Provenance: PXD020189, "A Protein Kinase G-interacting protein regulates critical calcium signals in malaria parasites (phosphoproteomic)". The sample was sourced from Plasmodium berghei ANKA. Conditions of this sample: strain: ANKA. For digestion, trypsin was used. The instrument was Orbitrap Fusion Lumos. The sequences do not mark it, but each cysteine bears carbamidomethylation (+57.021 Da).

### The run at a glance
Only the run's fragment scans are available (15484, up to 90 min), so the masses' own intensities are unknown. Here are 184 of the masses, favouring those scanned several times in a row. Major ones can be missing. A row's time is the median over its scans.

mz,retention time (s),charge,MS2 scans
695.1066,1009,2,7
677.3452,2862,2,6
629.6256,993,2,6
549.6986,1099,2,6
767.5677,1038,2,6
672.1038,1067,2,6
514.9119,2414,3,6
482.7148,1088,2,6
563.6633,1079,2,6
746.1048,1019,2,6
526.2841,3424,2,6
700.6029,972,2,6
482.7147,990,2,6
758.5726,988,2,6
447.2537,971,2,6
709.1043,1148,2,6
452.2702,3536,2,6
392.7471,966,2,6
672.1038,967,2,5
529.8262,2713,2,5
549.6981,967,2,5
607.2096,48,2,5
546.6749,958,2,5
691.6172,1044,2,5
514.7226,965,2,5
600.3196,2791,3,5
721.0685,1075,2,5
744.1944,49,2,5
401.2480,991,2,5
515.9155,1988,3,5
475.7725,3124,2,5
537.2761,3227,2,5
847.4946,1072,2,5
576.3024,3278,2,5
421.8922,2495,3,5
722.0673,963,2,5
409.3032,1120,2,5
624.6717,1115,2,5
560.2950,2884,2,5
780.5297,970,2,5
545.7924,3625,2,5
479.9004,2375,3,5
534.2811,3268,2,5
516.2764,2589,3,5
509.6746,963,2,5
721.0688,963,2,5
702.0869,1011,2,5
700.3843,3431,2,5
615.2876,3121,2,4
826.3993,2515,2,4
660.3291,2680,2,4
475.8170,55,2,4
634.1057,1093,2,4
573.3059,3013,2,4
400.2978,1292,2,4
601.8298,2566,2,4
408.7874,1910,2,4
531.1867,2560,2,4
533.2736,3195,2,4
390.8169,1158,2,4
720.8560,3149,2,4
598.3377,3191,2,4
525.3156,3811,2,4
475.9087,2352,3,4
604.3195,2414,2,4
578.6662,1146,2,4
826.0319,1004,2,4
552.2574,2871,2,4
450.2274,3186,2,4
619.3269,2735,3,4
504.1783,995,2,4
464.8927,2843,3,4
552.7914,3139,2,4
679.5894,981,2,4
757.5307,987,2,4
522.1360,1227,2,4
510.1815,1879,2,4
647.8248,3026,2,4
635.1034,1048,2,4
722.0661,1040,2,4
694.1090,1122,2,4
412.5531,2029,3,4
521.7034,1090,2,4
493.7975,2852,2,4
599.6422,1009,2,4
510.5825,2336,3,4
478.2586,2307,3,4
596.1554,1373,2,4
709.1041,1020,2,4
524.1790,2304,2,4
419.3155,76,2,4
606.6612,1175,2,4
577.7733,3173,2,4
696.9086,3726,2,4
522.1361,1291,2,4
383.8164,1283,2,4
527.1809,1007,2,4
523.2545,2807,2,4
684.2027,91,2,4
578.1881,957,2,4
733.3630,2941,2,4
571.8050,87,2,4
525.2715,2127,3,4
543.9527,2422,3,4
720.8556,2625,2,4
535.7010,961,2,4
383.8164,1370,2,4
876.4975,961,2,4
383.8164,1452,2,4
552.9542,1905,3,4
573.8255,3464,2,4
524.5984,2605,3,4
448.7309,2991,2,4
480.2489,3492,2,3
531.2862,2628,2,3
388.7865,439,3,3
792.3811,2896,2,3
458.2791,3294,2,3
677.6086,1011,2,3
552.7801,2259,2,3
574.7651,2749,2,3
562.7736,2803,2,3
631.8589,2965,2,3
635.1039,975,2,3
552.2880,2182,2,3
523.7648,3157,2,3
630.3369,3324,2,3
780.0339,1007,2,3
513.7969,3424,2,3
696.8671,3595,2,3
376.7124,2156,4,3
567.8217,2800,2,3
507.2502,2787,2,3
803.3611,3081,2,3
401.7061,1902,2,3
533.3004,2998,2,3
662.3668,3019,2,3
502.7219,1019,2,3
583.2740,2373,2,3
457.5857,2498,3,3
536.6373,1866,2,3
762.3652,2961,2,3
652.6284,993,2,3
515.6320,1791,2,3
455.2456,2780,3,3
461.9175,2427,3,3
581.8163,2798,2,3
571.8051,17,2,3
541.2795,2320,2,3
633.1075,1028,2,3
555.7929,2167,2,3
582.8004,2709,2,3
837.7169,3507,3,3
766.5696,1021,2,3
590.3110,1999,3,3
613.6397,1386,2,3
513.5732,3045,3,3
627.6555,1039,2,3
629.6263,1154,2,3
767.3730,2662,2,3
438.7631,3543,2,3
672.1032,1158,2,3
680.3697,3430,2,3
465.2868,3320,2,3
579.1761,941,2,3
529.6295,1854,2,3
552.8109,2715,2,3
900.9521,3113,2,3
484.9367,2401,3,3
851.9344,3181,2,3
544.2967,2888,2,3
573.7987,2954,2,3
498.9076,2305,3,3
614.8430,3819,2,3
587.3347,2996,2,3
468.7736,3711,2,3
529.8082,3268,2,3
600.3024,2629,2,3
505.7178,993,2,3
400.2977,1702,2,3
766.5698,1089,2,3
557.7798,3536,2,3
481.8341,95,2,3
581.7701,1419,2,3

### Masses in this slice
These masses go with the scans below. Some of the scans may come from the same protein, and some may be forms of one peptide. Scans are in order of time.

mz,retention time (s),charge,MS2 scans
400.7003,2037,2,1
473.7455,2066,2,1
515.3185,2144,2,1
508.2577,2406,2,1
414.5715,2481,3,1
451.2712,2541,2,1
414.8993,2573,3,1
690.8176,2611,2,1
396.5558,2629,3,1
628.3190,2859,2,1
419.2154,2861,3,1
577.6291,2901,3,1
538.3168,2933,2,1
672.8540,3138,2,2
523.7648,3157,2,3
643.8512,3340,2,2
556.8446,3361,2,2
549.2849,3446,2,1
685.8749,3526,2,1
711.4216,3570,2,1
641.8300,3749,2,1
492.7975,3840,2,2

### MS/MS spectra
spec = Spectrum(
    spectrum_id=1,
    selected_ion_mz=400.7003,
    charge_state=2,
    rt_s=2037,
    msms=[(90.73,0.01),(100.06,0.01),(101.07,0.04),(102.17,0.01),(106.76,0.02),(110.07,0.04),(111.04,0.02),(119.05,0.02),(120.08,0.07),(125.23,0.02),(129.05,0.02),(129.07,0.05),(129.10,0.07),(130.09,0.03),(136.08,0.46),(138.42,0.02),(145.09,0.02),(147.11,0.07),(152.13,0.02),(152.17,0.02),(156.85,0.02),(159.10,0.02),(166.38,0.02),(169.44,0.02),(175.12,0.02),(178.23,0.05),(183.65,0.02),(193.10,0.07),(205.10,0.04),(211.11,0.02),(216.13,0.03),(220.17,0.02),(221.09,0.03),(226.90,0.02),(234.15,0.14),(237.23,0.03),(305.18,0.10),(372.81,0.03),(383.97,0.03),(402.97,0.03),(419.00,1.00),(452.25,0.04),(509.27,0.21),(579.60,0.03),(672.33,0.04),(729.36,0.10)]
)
Proposed peptide: AGYGFASK 99%
From: Osmiophilic body protein G377 (PBANKA_1463000, A0A509B231)
Fragment annotation: 147.11: y1; 234.15: y2; 305.18: y3; 452.25: y4; 509.27: y5; 672.33: y6; 729.36: y7; 129.07: b2; 129.10: y1-H2O; 130.09: y1-NH3; 216.13: y2-H2O; 101.07: a2; 193.10: int. GY-CO; 205.10: int. GF; 221.09: int. GY; 120.08: immonium F; 136.08: immonium Y

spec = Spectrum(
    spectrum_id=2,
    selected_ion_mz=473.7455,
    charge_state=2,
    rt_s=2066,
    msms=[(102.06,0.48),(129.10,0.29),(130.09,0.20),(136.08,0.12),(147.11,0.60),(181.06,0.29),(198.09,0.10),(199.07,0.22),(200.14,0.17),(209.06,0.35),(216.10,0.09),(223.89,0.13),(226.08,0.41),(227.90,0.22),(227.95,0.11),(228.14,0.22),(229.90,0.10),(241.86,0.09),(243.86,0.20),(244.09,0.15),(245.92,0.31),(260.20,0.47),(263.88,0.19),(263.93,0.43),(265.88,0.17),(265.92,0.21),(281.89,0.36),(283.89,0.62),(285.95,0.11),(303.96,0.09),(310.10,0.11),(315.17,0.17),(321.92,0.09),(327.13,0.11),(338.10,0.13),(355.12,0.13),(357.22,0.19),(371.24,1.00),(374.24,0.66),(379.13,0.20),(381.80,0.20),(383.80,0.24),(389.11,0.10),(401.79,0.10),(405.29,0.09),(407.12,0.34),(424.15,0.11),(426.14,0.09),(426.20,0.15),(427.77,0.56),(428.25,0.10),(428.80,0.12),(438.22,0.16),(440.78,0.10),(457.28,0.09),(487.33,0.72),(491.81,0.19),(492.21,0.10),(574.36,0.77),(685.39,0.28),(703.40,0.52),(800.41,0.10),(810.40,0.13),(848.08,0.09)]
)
Proposed peptide: ENESLNIK 99%
From: Osmiophilic body protein G377 (PBANKA_1463000, A0A509B231)
Fragment annotation: 147.11: y1; 260.20: y2; 374.24: y3; 487.33: y4; 574.36: y5; 703.40: y6; 244.09: b2; 129.10: y1-H2O; 130.09: y1-NH3; 357.22: y3-NH3; 685.39: y6-H2O; 800.41: y7-NH3; 226.08: b2-H2O; 355.12: b3-H2O; 102.06: a1; 216.10: a2; 315.17: int. SLN; 428.25: int. SLNI

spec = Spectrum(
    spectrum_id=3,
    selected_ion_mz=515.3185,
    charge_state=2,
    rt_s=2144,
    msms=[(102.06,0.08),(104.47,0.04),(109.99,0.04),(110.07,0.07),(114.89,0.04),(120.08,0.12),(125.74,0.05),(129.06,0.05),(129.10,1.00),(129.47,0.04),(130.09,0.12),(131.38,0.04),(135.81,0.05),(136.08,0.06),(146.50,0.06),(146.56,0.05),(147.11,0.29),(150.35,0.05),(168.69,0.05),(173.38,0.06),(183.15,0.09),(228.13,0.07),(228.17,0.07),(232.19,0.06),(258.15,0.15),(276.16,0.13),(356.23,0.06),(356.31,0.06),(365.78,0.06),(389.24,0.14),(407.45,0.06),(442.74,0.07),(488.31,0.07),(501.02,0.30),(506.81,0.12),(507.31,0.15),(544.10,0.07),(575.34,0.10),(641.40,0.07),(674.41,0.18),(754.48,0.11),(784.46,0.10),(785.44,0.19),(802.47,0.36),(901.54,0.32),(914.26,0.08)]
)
Proposed peptide: KVQVSVLEK 99%
From: Osmiophilic body protein G377 (PBANKA_1463000, A0A509B231)
Fragment annotation: 147.11: y1; 276.16: y2; 389.24: y3; 488.31: y4; 575.34: y5; 674.41: y6; 802.47: y7; 901.54: y8; 228.17: b2; 356.23: b3; 641.40: b6; 754.48: b7; 129.10: y1-H2O; 130.09: y1-NH3; 258.15: y2-H2O; 784.46: y7-H2O; 785.44: y7-NH3; 506.81: p-NH3(2+); 228.13: int. VQ; 102.06: immonium E; 507.31: p-NH3(2+)+i

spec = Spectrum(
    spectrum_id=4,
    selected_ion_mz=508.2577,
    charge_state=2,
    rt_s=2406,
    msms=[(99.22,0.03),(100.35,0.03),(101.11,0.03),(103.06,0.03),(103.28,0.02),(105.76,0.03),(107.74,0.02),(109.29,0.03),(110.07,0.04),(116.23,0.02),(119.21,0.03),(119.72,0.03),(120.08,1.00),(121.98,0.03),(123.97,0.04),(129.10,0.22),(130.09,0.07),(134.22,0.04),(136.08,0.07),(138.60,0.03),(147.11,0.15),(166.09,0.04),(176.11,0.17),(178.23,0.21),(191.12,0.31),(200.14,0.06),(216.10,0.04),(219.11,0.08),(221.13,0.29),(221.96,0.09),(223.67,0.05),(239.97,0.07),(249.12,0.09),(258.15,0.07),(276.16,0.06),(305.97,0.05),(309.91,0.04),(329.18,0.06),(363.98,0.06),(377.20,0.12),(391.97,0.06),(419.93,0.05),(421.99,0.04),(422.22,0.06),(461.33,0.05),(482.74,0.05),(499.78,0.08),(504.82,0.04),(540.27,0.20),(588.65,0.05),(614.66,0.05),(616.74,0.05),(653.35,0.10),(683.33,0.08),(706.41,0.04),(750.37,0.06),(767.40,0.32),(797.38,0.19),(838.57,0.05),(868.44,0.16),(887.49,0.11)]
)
Proposed peptide: FTNIYTEK 99%
From: Osmiophilic body protein G377 (PBANKA_1463000, A0A509B231)
Fragment annotation: 147.11: y1; 276.16: y2; 377.20: y3; 540.27: y4; 653.35: y5; 767.40: y6; 868.44: y7; 249.12: b2; 129.10: y1-H2O; 130.09: y1-NH3; 258.15: y2-H2O; 750.37: y6-NH3; 221.13: a2; 216.10: int. TN; 329.18: int. TNI; 101.11: immonium K; 120.08: immonium F; 136.08: immonium Y

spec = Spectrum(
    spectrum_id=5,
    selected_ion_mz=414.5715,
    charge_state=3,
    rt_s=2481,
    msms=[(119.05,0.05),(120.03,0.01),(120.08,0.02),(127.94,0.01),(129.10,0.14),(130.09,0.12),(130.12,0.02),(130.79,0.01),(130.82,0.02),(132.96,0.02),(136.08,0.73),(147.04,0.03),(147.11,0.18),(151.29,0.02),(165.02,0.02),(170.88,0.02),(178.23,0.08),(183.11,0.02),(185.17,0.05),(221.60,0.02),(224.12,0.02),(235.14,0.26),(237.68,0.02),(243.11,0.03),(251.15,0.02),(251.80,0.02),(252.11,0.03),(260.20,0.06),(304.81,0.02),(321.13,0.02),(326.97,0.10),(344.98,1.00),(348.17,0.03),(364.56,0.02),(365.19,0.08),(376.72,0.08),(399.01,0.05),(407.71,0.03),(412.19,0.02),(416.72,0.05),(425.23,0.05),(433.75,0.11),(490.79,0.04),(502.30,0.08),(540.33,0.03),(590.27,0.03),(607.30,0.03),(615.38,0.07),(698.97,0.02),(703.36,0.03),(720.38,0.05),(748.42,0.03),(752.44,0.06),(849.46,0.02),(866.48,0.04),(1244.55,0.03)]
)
Proposed peptide: YVINHINGAIK 99%
From: Osmiophilic body protein G377 (PBANKA_1463000, A0A509B231)
Fragment annotation: 147.11: y1; 260.20: y2; 502.30: y5; 615.38: y6; 752.44: y7; 376.72: y7(2+); 866.48: y8; 433.75: y8(2+); 129.10: y1-H2O; 130.09: y1-NH3; 849.46: y8-NH3; 425.23: y8-NH3(2+); 235.14: a2; 224.12: int. NH-CO; 243.11: int. NGA; 251.15: int. HI; 252.11: int. NH; 365.19: int. INH; 136.08: immonium Y

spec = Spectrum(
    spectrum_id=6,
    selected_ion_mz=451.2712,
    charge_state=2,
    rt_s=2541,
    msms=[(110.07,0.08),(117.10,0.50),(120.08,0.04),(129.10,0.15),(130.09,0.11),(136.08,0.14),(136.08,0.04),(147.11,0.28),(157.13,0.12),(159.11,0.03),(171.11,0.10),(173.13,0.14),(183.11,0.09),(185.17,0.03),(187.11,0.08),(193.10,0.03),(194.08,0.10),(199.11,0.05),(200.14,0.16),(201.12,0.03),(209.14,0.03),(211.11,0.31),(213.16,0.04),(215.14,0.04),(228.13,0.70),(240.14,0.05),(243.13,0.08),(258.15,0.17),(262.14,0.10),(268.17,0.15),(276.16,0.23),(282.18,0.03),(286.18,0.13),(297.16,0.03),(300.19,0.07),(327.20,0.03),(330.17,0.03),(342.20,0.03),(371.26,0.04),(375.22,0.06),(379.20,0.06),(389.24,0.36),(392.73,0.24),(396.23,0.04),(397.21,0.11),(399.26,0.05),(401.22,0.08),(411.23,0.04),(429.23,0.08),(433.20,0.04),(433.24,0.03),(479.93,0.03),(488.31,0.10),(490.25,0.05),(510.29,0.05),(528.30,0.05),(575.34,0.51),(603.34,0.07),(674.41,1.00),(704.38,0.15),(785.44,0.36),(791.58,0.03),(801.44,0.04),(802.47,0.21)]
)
Compared with scan 3, the neutral mass is about 128.09 Da lighter. Shared peaks include that scan's y1, y2, y3, y4, y5, y6 and y7. Shifted by that mass: scan 3's b3 to 228.13 (b2 here).
Proposed peptide: VQVSVLEK 99%
From: Osmiophilic body protein G377 (PBANKA_1463000, A0A509B231)
Fragment annotation: 147.11: y1; 276.16: y2; 389.24: y3; 488.31: y4; 575.34: y5; 674.41: y6; 802.47: y7; 228.13: b2; 327.20: b3; 129.10: y1-H2O; 130.09: y1-NH3; 258.15: y2-H2O; 785.44: y7-NH3; 392.73: y7-H2O(2+); 211.11: b2-NH3; 396.23: b4-H2O; 397.21: b4-NH3; 200.14: a2; 159.11: int. VS-CO; 185.17: int. VL-CO; 187.11: int. VS; 213.16: int. VL; 215.14: int. LE-CO; 243.13: int. LE; 268.17: int. VSV-H2O; 282.18: int. SVL-H2O; 286.18: int. VSV; 300.19: int. SVL; 342.20: int. VLE; 399.26: int. VSVL; 429.23: int. SVLE

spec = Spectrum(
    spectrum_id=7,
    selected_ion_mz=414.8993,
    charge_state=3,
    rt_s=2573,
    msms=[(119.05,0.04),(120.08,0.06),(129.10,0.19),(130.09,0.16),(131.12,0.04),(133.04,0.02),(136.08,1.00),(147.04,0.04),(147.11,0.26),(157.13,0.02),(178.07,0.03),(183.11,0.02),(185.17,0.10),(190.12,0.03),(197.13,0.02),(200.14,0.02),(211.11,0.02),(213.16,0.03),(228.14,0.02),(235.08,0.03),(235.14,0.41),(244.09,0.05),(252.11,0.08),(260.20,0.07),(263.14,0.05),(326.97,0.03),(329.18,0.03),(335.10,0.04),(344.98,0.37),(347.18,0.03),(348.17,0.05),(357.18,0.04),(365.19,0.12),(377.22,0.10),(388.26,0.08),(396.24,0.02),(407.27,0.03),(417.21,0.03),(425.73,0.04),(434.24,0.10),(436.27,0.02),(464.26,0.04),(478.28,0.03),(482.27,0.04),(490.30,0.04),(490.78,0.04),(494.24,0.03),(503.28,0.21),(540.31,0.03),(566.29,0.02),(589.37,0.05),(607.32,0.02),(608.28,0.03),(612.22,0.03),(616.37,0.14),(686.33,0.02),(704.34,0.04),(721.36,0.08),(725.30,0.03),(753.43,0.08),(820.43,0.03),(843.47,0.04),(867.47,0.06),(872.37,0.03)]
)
Compared with scan 5, the neutral mass is about 0.98 Da heavier. Recurring here: that scan's y1 and y2. Moved by the same mass, divided by the ion's charge: scan 5's y5 to 503.28, y6 to 616.37, y7 to 753.43, y7(2+) to 377.22, y8 to 867.47.
Proposed peptide: YVINHIN[+0.9840]GAIK 99%
From: Osmiophilic body protein G377 (PBANKA_1463000, A0A509B231)
Fragment annotation: 147.11: y1; 260.20: y2; 388.26: y4; 503.28: y5; 616.37: y6; 753.43: y7; 377.22: y7(2+); 867.47: y8; 434.24: y8(2+); 490.78: y9(2+); 540.31: y10(2+); 263.14: b2; 129.10: y1-H2O; 130.09: y1-NH3; 425.73: y8-NH3(2+); 482.27: y9-NH3(2+); 235.14: a2; 185.17: int. VI-CO; 200.14: int. IN-CO; 213.16: int. VI; 228.14: int. IN; 244.09: int. N[+0.9840]GA; 252.11: int. NH; 357.18: int. IN[+0.9840]GA; 365.19: int. INH; 464.26: int. VINH; 478.28: int. INHI; 136.08: immonium Y

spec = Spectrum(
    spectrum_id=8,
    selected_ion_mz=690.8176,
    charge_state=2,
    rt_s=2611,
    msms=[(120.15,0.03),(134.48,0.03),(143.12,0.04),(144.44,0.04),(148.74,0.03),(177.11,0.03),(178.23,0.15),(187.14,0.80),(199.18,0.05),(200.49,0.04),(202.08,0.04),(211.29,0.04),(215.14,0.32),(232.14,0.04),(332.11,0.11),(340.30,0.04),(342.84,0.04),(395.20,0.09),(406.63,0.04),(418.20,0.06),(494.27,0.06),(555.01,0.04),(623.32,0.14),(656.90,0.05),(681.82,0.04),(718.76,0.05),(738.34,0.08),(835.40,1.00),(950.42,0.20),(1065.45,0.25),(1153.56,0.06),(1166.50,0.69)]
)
Proposed peptide: TLTDDPDEVYGR 99%
From: Osmiophilic body protein G377 (PBANKA_1463000, A0A509B231)
Fragment annotation: 232.14: y2; 395.20: y3; 494.27: y4; 623.32: y5; 738.34: y6; 835.40: y7; 418.20: y7(2+); 950.42: y8; 1065.45: y9; 1166.50: y10; 215.14: b2; 187.14: a2; 681.82: p-H2O(2+); 332.11: int. TDD

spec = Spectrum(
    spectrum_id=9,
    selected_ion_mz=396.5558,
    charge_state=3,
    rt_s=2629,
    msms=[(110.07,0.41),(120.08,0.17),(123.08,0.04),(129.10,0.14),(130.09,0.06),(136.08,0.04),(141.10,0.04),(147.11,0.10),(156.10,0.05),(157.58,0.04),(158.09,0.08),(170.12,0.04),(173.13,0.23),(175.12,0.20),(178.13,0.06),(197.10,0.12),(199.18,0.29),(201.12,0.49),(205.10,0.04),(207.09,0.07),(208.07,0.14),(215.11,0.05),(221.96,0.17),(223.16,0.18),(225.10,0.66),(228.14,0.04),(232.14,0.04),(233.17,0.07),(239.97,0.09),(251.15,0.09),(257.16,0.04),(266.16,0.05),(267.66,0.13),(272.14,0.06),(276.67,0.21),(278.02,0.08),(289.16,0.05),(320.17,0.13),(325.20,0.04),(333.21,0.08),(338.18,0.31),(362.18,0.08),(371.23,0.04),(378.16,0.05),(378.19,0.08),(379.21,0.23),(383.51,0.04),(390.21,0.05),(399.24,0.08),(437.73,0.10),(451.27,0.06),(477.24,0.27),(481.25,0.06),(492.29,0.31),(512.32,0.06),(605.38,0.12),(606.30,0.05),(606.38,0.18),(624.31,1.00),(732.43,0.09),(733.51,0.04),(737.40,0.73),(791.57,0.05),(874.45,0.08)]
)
Proposed peptide: LISHIFSTNR 99%
From: Osmiophilic body protein G377 (PBANKA_1463000, A0A509B231)
Fragment annotation: 175.12: y1; 289.16: y2; 390.21: y3; 477.24: y4; 624.31: y5; 737.40: y6; 874.45: y7; 437.73: y7(2+); 481.25: y8(2+); 451.27: b4; 158.09: y1-NH3; 272.14: y2-NH3; 606.30: y5-H2O; 199.18: a2; 320.17: int. ISH-H2O; 338.18: int. ISH; 110.07: immonium H; 120.08: immonium F

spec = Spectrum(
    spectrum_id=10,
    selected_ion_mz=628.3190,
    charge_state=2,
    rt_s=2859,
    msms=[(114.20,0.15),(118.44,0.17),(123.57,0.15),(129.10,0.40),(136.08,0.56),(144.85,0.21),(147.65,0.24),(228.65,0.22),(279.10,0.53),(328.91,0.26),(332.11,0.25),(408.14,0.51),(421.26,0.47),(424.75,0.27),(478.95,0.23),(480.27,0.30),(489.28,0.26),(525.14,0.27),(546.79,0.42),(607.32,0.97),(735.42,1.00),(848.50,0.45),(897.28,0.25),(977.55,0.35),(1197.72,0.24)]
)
Proposed peptide: YDELKADVFR 99%
From: Osmiophilic body protein G377 (PBANKA_1463000, A0A509B231)
Fragment annotation: 421.26: y3; 607.32: y5; 735.42: y6; 848.50: y7; 424.75: y7(2+); 977.55: y8; 489.28: y8(2+); 546.79: y9(2+); 279.10: b2; 408.14: b3; 480.27: y8-H2O(2+); 136.08: immonium Y

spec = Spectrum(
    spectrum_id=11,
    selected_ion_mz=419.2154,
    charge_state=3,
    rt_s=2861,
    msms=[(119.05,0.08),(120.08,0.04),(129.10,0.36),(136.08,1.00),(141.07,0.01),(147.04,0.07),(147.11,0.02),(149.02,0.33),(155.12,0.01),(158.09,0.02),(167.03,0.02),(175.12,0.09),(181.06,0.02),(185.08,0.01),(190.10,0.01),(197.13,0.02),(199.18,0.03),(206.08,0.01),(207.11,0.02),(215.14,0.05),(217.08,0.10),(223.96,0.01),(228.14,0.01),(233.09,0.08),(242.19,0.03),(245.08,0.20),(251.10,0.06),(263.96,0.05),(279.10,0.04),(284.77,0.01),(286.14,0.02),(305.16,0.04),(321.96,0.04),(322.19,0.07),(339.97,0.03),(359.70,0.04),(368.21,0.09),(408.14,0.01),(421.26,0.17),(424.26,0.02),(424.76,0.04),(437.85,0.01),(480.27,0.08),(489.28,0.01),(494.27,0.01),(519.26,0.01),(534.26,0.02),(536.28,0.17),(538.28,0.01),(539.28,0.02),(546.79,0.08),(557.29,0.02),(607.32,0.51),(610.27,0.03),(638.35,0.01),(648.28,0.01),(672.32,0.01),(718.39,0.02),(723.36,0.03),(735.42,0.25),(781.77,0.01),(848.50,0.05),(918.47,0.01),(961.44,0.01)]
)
Same neutral mass as scan 10, in a different charge state and at about the same time. The peaks in common include that scan's b3, y3, y5, y6, y7, y7(2+), y8(2+) and y9(2+).
Proposed peptide: YDELKADVFR 99%
From: Osmiophilic body protein G377 (PBANKA_1463000, A0A509B231)
Fragment annotation: 175.12: y1; 322.19: y2; 421.26: y3; 536.28: y4; 607.32: y5; 735.42: y6; 368.21: y6(2+); 848.50: y7; 424.76: y7(2+); 489.28: y8(2+); 546.79: y9(2+); 279.10: b2; 408.14: b3; 158.09: y1-NH3; 305.16: y2-NH3; 519.26: y4-NH3; 718.39: y6-NH3; 359.70: y6-NH3(2+); 480.27: y8-H2O(2+); 538.28: y9-NH3(2+); 251.10: a2; 217.08: int. DE-CO; 242.19: int. LK; 245.08: int. DE; 286.14: int. ADV; 120.08: immonium F; 136.08: immonium Y

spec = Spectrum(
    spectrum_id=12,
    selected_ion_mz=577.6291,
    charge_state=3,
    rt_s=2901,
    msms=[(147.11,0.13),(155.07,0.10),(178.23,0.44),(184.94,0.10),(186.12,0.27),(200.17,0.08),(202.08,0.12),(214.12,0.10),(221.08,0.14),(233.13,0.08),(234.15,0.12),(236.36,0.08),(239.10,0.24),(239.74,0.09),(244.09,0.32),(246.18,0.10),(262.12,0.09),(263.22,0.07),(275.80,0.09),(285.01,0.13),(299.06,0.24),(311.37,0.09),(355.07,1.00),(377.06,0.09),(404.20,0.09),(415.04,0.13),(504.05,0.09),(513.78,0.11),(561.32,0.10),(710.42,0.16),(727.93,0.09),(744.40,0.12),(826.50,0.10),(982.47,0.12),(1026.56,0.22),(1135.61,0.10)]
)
Proposed peptide: DQFNSLSTQHDIVVK 90%
From: Osmiophilic body protein G377 (PBANKA_1463000, A0A509B231)
Fragment annotation: 147.11: y1; 246.18: y2; 710.42: y6; 1026.56: y9; 513.78: y9(2+); 744.40: y13(2+); 244.09: b2; 561.32: y10-H2O(2+)

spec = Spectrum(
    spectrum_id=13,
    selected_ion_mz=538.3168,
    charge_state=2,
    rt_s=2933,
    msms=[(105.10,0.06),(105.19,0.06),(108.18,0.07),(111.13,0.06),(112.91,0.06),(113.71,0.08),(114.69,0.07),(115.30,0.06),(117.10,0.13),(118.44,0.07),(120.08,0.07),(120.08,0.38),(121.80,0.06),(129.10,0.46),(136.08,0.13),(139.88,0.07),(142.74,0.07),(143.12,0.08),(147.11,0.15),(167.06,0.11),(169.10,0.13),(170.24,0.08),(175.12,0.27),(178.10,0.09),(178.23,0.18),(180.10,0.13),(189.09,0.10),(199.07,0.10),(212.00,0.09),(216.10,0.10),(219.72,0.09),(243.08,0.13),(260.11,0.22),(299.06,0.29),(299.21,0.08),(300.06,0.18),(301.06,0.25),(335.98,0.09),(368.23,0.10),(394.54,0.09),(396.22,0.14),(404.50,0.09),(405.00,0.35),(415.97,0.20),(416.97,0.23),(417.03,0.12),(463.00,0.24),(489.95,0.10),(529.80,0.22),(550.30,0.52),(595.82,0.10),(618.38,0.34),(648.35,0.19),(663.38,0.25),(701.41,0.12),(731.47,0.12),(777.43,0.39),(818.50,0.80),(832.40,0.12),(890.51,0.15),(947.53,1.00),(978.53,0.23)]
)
Proposed peptide: KGLNIFVER 99%
From: Osmiophilic body protein G377 (PBANKA_1463000, A0A509B231)
Fragment annotation: 175.12: y1; 550.30: y4; 663.38: y5; 777.43: y6; 890.51: y7; 947.53: y8; 299.21: b3; 169.10: b2-NH3; 396.22: b4-NH3; 529.80: p-NH3(2+); 120.08: immonium F

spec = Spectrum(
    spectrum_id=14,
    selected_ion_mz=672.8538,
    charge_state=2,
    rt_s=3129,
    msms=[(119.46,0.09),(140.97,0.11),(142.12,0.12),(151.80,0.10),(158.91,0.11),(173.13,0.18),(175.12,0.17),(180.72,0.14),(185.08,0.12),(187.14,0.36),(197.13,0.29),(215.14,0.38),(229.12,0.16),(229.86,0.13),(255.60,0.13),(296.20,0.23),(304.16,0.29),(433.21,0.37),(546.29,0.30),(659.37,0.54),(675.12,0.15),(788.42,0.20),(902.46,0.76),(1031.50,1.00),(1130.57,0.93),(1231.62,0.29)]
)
Proposed peptide: ITVENELIEER 99%
From: Osmiophilic body protein G377 (PBANKA_1463000, A0A509B231)
Fragment annotation: 175.12: y1; 304.16: y2; 433.21: y3; 546.29: y4; 659.37: y5; 788.42: y6; 902.46: y7; 1031.50: y8; 1130.57: y9; 1231.62: y10; 215.14: b2; 197.13: b2-H2O; 296.20: b3-H2O; 187.14: a2; 229.12: int. VE

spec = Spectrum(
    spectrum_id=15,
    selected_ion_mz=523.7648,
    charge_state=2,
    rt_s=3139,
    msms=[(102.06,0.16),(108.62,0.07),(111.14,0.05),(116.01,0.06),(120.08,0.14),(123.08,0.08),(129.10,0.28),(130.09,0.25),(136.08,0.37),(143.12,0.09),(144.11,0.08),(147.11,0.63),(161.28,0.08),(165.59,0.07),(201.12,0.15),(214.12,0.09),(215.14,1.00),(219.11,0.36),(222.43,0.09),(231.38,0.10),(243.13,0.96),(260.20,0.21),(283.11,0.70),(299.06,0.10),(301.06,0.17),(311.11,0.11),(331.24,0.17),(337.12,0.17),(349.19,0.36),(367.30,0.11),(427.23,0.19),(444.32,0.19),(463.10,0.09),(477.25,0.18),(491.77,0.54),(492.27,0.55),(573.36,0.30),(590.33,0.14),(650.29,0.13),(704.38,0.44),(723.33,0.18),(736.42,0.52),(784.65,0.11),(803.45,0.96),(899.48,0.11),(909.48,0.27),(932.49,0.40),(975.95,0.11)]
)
Proposed peptide: M[+15.9949]YYELALK 99%
From: Osmiophilic body protein G377 (PBANKA_1463000, A0A509B231)
Fragment annotation: 147.11: y1; 260.20: y2; 331.24: y3; 444.32: y4; 573.36: y5; 736.42: y6; 899.48: y7; 311.11: b2; 129.10: y1-H2O; 130.09: y1-NH3; 283.11: a2; 491.77: p-CH4SO(2+); 102.06: immonium E; 136.08: immonium Y; 492.27: p-CH4SO(2+)+i

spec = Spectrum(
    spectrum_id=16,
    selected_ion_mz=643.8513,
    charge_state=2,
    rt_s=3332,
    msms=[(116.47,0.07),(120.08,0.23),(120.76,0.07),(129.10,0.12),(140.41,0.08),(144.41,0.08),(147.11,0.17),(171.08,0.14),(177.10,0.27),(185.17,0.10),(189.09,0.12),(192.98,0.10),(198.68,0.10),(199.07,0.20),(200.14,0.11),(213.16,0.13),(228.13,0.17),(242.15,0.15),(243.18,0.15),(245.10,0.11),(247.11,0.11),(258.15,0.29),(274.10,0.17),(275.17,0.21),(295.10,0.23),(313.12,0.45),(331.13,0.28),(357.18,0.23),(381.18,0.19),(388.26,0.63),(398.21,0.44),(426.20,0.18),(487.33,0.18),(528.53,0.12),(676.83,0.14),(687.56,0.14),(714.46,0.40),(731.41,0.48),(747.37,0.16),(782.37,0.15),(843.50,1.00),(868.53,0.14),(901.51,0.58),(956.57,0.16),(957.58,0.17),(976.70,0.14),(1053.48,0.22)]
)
Proposed peptide: ESNIENLVLQK 99%
From: Osmiophilic body protein G377 (PBANKA_1463000, A0A509B231)
Fragment annotation: 147.11: y1; 275.17: y2; 388.26: y3; 487.33: y4; 714.46: y6; 843.50: y7; 956.57: y8; 331.13: b3; 129.10: y1-H2O; 258.15: y2-NH3; 199.07: b2-H2O; 313.12: b3-H2O; 426.20: b4-H2O; 782.37: b7-H2O; 189.09: a2; 185.17: int. LV-CO; 200.14: int. NI-CO; 213.16: int. LV; 228.13: int. NI; 242.15: int. LQ; 357.18: int. NIE; 957.58: y8+i

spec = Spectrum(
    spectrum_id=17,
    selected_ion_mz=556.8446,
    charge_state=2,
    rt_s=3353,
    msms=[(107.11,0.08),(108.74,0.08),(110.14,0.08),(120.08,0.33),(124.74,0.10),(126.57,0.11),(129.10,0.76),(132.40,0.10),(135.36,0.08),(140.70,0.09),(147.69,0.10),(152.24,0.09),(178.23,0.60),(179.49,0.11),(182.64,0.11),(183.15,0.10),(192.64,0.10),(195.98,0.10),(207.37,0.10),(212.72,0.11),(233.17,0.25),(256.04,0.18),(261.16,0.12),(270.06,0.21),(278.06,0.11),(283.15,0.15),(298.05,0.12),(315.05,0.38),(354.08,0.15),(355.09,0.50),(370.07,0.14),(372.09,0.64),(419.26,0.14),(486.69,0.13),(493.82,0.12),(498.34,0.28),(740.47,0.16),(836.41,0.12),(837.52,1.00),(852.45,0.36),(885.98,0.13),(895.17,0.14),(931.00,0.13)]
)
Proposed peptide: KFPLEPIIR 90%
From: Osmiophilic body protein G377 (PBANKA_1463000, A0A509B231)
Fragment annotation: 498.34: y4; 740.47: y6; 837.52: y7; 419.26: y7(2+); 120.08: immonium F

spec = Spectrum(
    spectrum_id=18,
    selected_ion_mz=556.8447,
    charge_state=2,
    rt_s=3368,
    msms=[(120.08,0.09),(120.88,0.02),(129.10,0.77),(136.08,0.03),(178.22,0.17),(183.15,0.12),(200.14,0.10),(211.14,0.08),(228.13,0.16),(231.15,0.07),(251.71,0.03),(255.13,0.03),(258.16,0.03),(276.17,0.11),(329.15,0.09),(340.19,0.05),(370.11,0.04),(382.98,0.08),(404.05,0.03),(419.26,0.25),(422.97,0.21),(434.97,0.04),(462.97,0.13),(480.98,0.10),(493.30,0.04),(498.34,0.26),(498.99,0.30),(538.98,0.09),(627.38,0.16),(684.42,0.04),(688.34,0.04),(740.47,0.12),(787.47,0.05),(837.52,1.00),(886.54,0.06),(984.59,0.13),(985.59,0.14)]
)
The same precursor as scan 17 and at about the same time. Shared peaks include that scan's y4, y6, y7 and y7(2+).
Proposed peptide: KFPLEPIIR 99%
From: Osmiophilic body protein G377 (PBANKA_1463000, A0A509B231)
Fragment annotation: 498.34: y4; 627.38: y5; 740.47: y6; 837.52: y7; 419.26: y7(2+); 984.59: y8; 276.17: b2; 258.16: b2-H2O; 183.15: int. PL-CO; 211.14: int. PL; 340.19: int. PLE; 120.08: immonium F; 985.59: y8+i

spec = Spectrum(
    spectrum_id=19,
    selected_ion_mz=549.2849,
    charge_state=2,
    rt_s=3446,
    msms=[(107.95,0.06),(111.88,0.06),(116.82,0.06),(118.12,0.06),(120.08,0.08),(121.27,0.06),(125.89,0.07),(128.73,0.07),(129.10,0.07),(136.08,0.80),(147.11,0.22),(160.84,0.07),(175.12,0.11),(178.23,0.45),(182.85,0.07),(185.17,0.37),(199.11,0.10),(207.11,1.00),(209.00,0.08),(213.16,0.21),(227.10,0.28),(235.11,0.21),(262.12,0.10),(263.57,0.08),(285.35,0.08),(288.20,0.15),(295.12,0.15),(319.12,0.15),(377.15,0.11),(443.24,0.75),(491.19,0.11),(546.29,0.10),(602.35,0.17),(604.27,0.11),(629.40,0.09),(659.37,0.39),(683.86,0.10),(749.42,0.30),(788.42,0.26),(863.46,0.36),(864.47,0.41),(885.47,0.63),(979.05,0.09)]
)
Proposed peptide: AYNFDNIIK 98%
From: Osmiophilic body protein G377 (PBANKA_1463000, A0A509B231)
Fragment annotation: 147.11: y1; 602.35: y5; 749.42: y6; 863.46: y7; 235.11: b2; 129.10: y1-H2O; 207.11: a2; 377.15: int. NFD; 491.19: int. NFDN; 120.08: immonium F; 136.08: immonium Y
Looks chimeric with: VLPELEEIR (2+, m/z 549.31): 175.12: y1; 213.16: b2; 288.20: y2; 546.29: y4; 659.37: y5; 788.42: y6; 885.47: y7

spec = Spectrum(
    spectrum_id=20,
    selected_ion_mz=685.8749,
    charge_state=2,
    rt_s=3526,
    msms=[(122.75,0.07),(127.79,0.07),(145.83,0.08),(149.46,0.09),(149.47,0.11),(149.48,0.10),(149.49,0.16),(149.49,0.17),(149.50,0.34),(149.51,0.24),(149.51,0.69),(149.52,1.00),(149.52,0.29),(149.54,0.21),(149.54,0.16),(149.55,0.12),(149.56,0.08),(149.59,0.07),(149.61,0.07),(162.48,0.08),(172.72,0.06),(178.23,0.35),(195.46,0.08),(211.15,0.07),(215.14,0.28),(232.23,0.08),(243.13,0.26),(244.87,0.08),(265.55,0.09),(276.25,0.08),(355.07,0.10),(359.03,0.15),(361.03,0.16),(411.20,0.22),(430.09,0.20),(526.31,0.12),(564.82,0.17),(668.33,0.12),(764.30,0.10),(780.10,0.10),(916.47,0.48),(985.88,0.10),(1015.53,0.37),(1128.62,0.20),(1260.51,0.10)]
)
Proposed peptide: EIIVDQFTHLR 90%
From: Osmiophilic body protein G377 (PBANKA_1463000, A0A509B231)
Fragment annotation: 526.31: y4; 916.47: y7; 1015.53: y8; 1128.62: y9; 564.82: y9(2+); 243.13: b2; 215.14: a2

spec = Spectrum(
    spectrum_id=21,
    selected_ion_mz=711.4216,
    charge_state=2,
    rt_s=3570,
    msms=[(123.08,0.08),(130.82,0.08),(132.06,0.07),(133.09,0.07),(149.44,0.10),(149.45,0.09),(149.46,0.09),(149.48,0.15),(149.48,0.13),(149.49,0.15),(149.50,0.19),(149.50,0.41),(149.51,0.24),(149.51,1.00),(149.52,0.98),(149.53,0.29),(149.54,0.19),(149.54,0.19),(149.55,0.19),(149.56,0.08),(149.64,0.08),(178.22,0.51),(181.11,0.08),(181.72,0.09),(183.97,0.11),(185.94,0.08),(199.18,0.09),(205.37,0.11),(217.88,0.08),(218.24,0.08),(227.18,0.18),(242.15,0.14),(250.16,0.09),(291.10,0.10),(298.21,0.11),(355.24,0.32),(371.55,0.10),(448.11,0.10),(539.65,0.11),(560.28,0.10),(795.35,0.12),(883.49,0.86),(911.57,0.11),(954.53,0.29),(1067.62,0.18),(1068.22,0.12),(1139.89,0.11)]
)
Proposed peptide: LLQIAPPESNIVK 90%
From: Osmiophilic body protein G377 (PBANKA_1463000, A0A509B231)
Fragment annotation: 883.49: y8; 954.53: y9; 1067.62: y10; 227.18: b2; 355.24: b3; 199.18: a2

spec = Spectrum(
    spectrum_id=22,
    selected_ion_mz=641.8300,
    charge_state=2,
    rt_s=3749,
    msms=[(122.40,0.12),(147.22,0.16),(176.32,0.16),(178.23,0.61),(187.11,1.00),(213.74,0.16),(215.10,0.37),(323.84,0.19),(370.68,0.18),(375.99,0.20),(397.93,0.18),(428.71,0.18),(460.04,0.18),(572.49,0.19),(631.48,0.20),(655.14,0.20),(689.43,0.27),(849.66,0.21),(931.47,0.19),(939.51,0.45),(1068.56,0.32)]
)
Proposed peptide: DVESYLNTITK 90%
From: Osmiophilic body protein G377 (PBANKA_1463000, A0A509B231)
Fragment annotation: 689.43: y6; 939.51: y8; 1068.56: y9; 215.10: b2; 187.11: a2

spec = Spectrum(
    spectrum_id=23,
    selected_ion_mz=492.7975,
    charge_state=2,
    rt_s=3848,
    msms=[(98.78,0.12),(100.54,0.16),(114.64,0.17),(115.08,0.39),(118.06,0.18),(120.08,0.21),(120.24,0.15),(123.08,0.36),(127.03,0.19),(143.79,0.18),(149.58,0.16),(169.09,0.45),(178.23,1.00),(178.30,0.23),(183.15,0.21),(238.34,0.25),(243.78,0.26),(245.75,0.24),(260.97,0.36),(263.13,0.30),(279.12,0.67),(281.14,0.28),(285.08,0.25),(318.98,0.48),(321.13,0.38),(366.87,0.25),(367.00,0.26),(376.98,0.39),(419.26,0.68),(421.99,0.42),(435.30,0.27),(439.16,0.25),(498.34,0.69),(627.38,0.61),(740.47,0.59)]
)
Compared with scan 17, the neutral mass is about 128.09 Da lighter. The peaks in common include that scan's y4, y6 and y7(2+).
Proposed peptide: FPLEPIIR 99%
From: Osmiophilic body protein G377 (PBANKA_1463000, A0A509B231)
Fragment annotation: 498.34: y4; 627.38: y5; 740.47: y6; 419.26: y7(2+); 120.08: immonium F

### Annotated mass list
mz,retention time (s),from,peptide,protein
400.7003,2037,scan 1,AGYGFASK,Osmiophilic body protein G377 (A0A509B231)
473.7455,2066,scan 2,ENESLNIK,Osmiophilic body protein G377 (A0A509B231)
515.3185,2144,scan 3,KVQVSVLEK,Osmiophilic body protein G377 (A0A509B231)
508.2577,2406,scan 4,FTNIYTEK,Osmiophilic body protein G377 (A0A509B231)
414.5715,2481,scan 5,YVINHINGAIK,Osmiophilic body protein G377 (A0A509B231)
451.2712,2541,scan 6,VQVSVLEK,Osmiophilic body protein G377 (A0A509B231)
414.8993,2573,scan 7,YVINHIN[+0.9840]GAIK,Osmiophilic body protein G377 (A0A509B231)
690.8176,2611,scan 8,TLTDDPDEVYGR,Osmiophilic body protein G377 (A0A509B231)
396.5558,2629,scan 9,LISHIFSTNR,Osmiophilic body protein G377 (A0A509B231)
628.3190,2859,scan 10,YDELKADVFR,Osmiophilic body protein G377 (A0A509B231)
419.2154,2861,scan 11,YDELKADVFR,Osmiophilic body protein G377 (A0A509B231)
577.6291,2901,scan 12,DQFNSLSTQHDIVVK,Osmiophilic body protein G377 (A0A509B231)
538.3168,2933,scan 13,KGLNIFVER,Osmiophilic body protein G377 (A0A509B231)
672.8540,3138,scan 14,ITVENELIEER,Osmiophilic body protein G377 (A0A509B231)
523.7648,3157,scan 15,M[+15.9949]YYELALK,Osmiophilic body protein G377 (A0A509B231)
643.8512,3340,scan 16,ESNIENLVLQK,Osmiophilic body protein G377 (A0A509B231)
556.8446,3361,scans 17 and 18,KFPLEPIIR,Osmiophilic body protein G377 (A0A509B231)
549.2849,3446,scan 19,AYNFDNIIK,Osmiophilic body protein G377 (A0A509B231)
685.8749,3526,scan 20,EIIVDQFTHLR,Osmiophilic body protein G377 (A0A509B231)
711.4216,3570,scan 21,LLQIAPPESNIVK,Osmiophilic body protein G377 (A0A509B231)
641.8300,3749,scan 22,DVESYLNTITK,Osmiophilic body protein G377 (A0A509B231)
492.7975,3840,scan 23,FPLEPIIR,Osmiophilic body protein G377 (A0A509B231)

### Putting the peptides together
- Scans 1, 2, 3, 4, 5, 6, 7, 8, 9, 10, 11, 12, 13, 14, 15, 16, 17, 18, 19, 20, 21, 22 and 23: 20 peptides of Osmiophilic body protein G377 (PBANKA_1463000, A0A509B231). These scans cover residues 22-30, 359-368, 540-552, 614-624, 715-734, 738-745, 765-774, 805-815, 895-902, 950-960, 994-1001, 1050-1064, 1095-1105, 1147-1155, 1165-1175, 1226-1234 and 1301-1309 of its 2606 residues.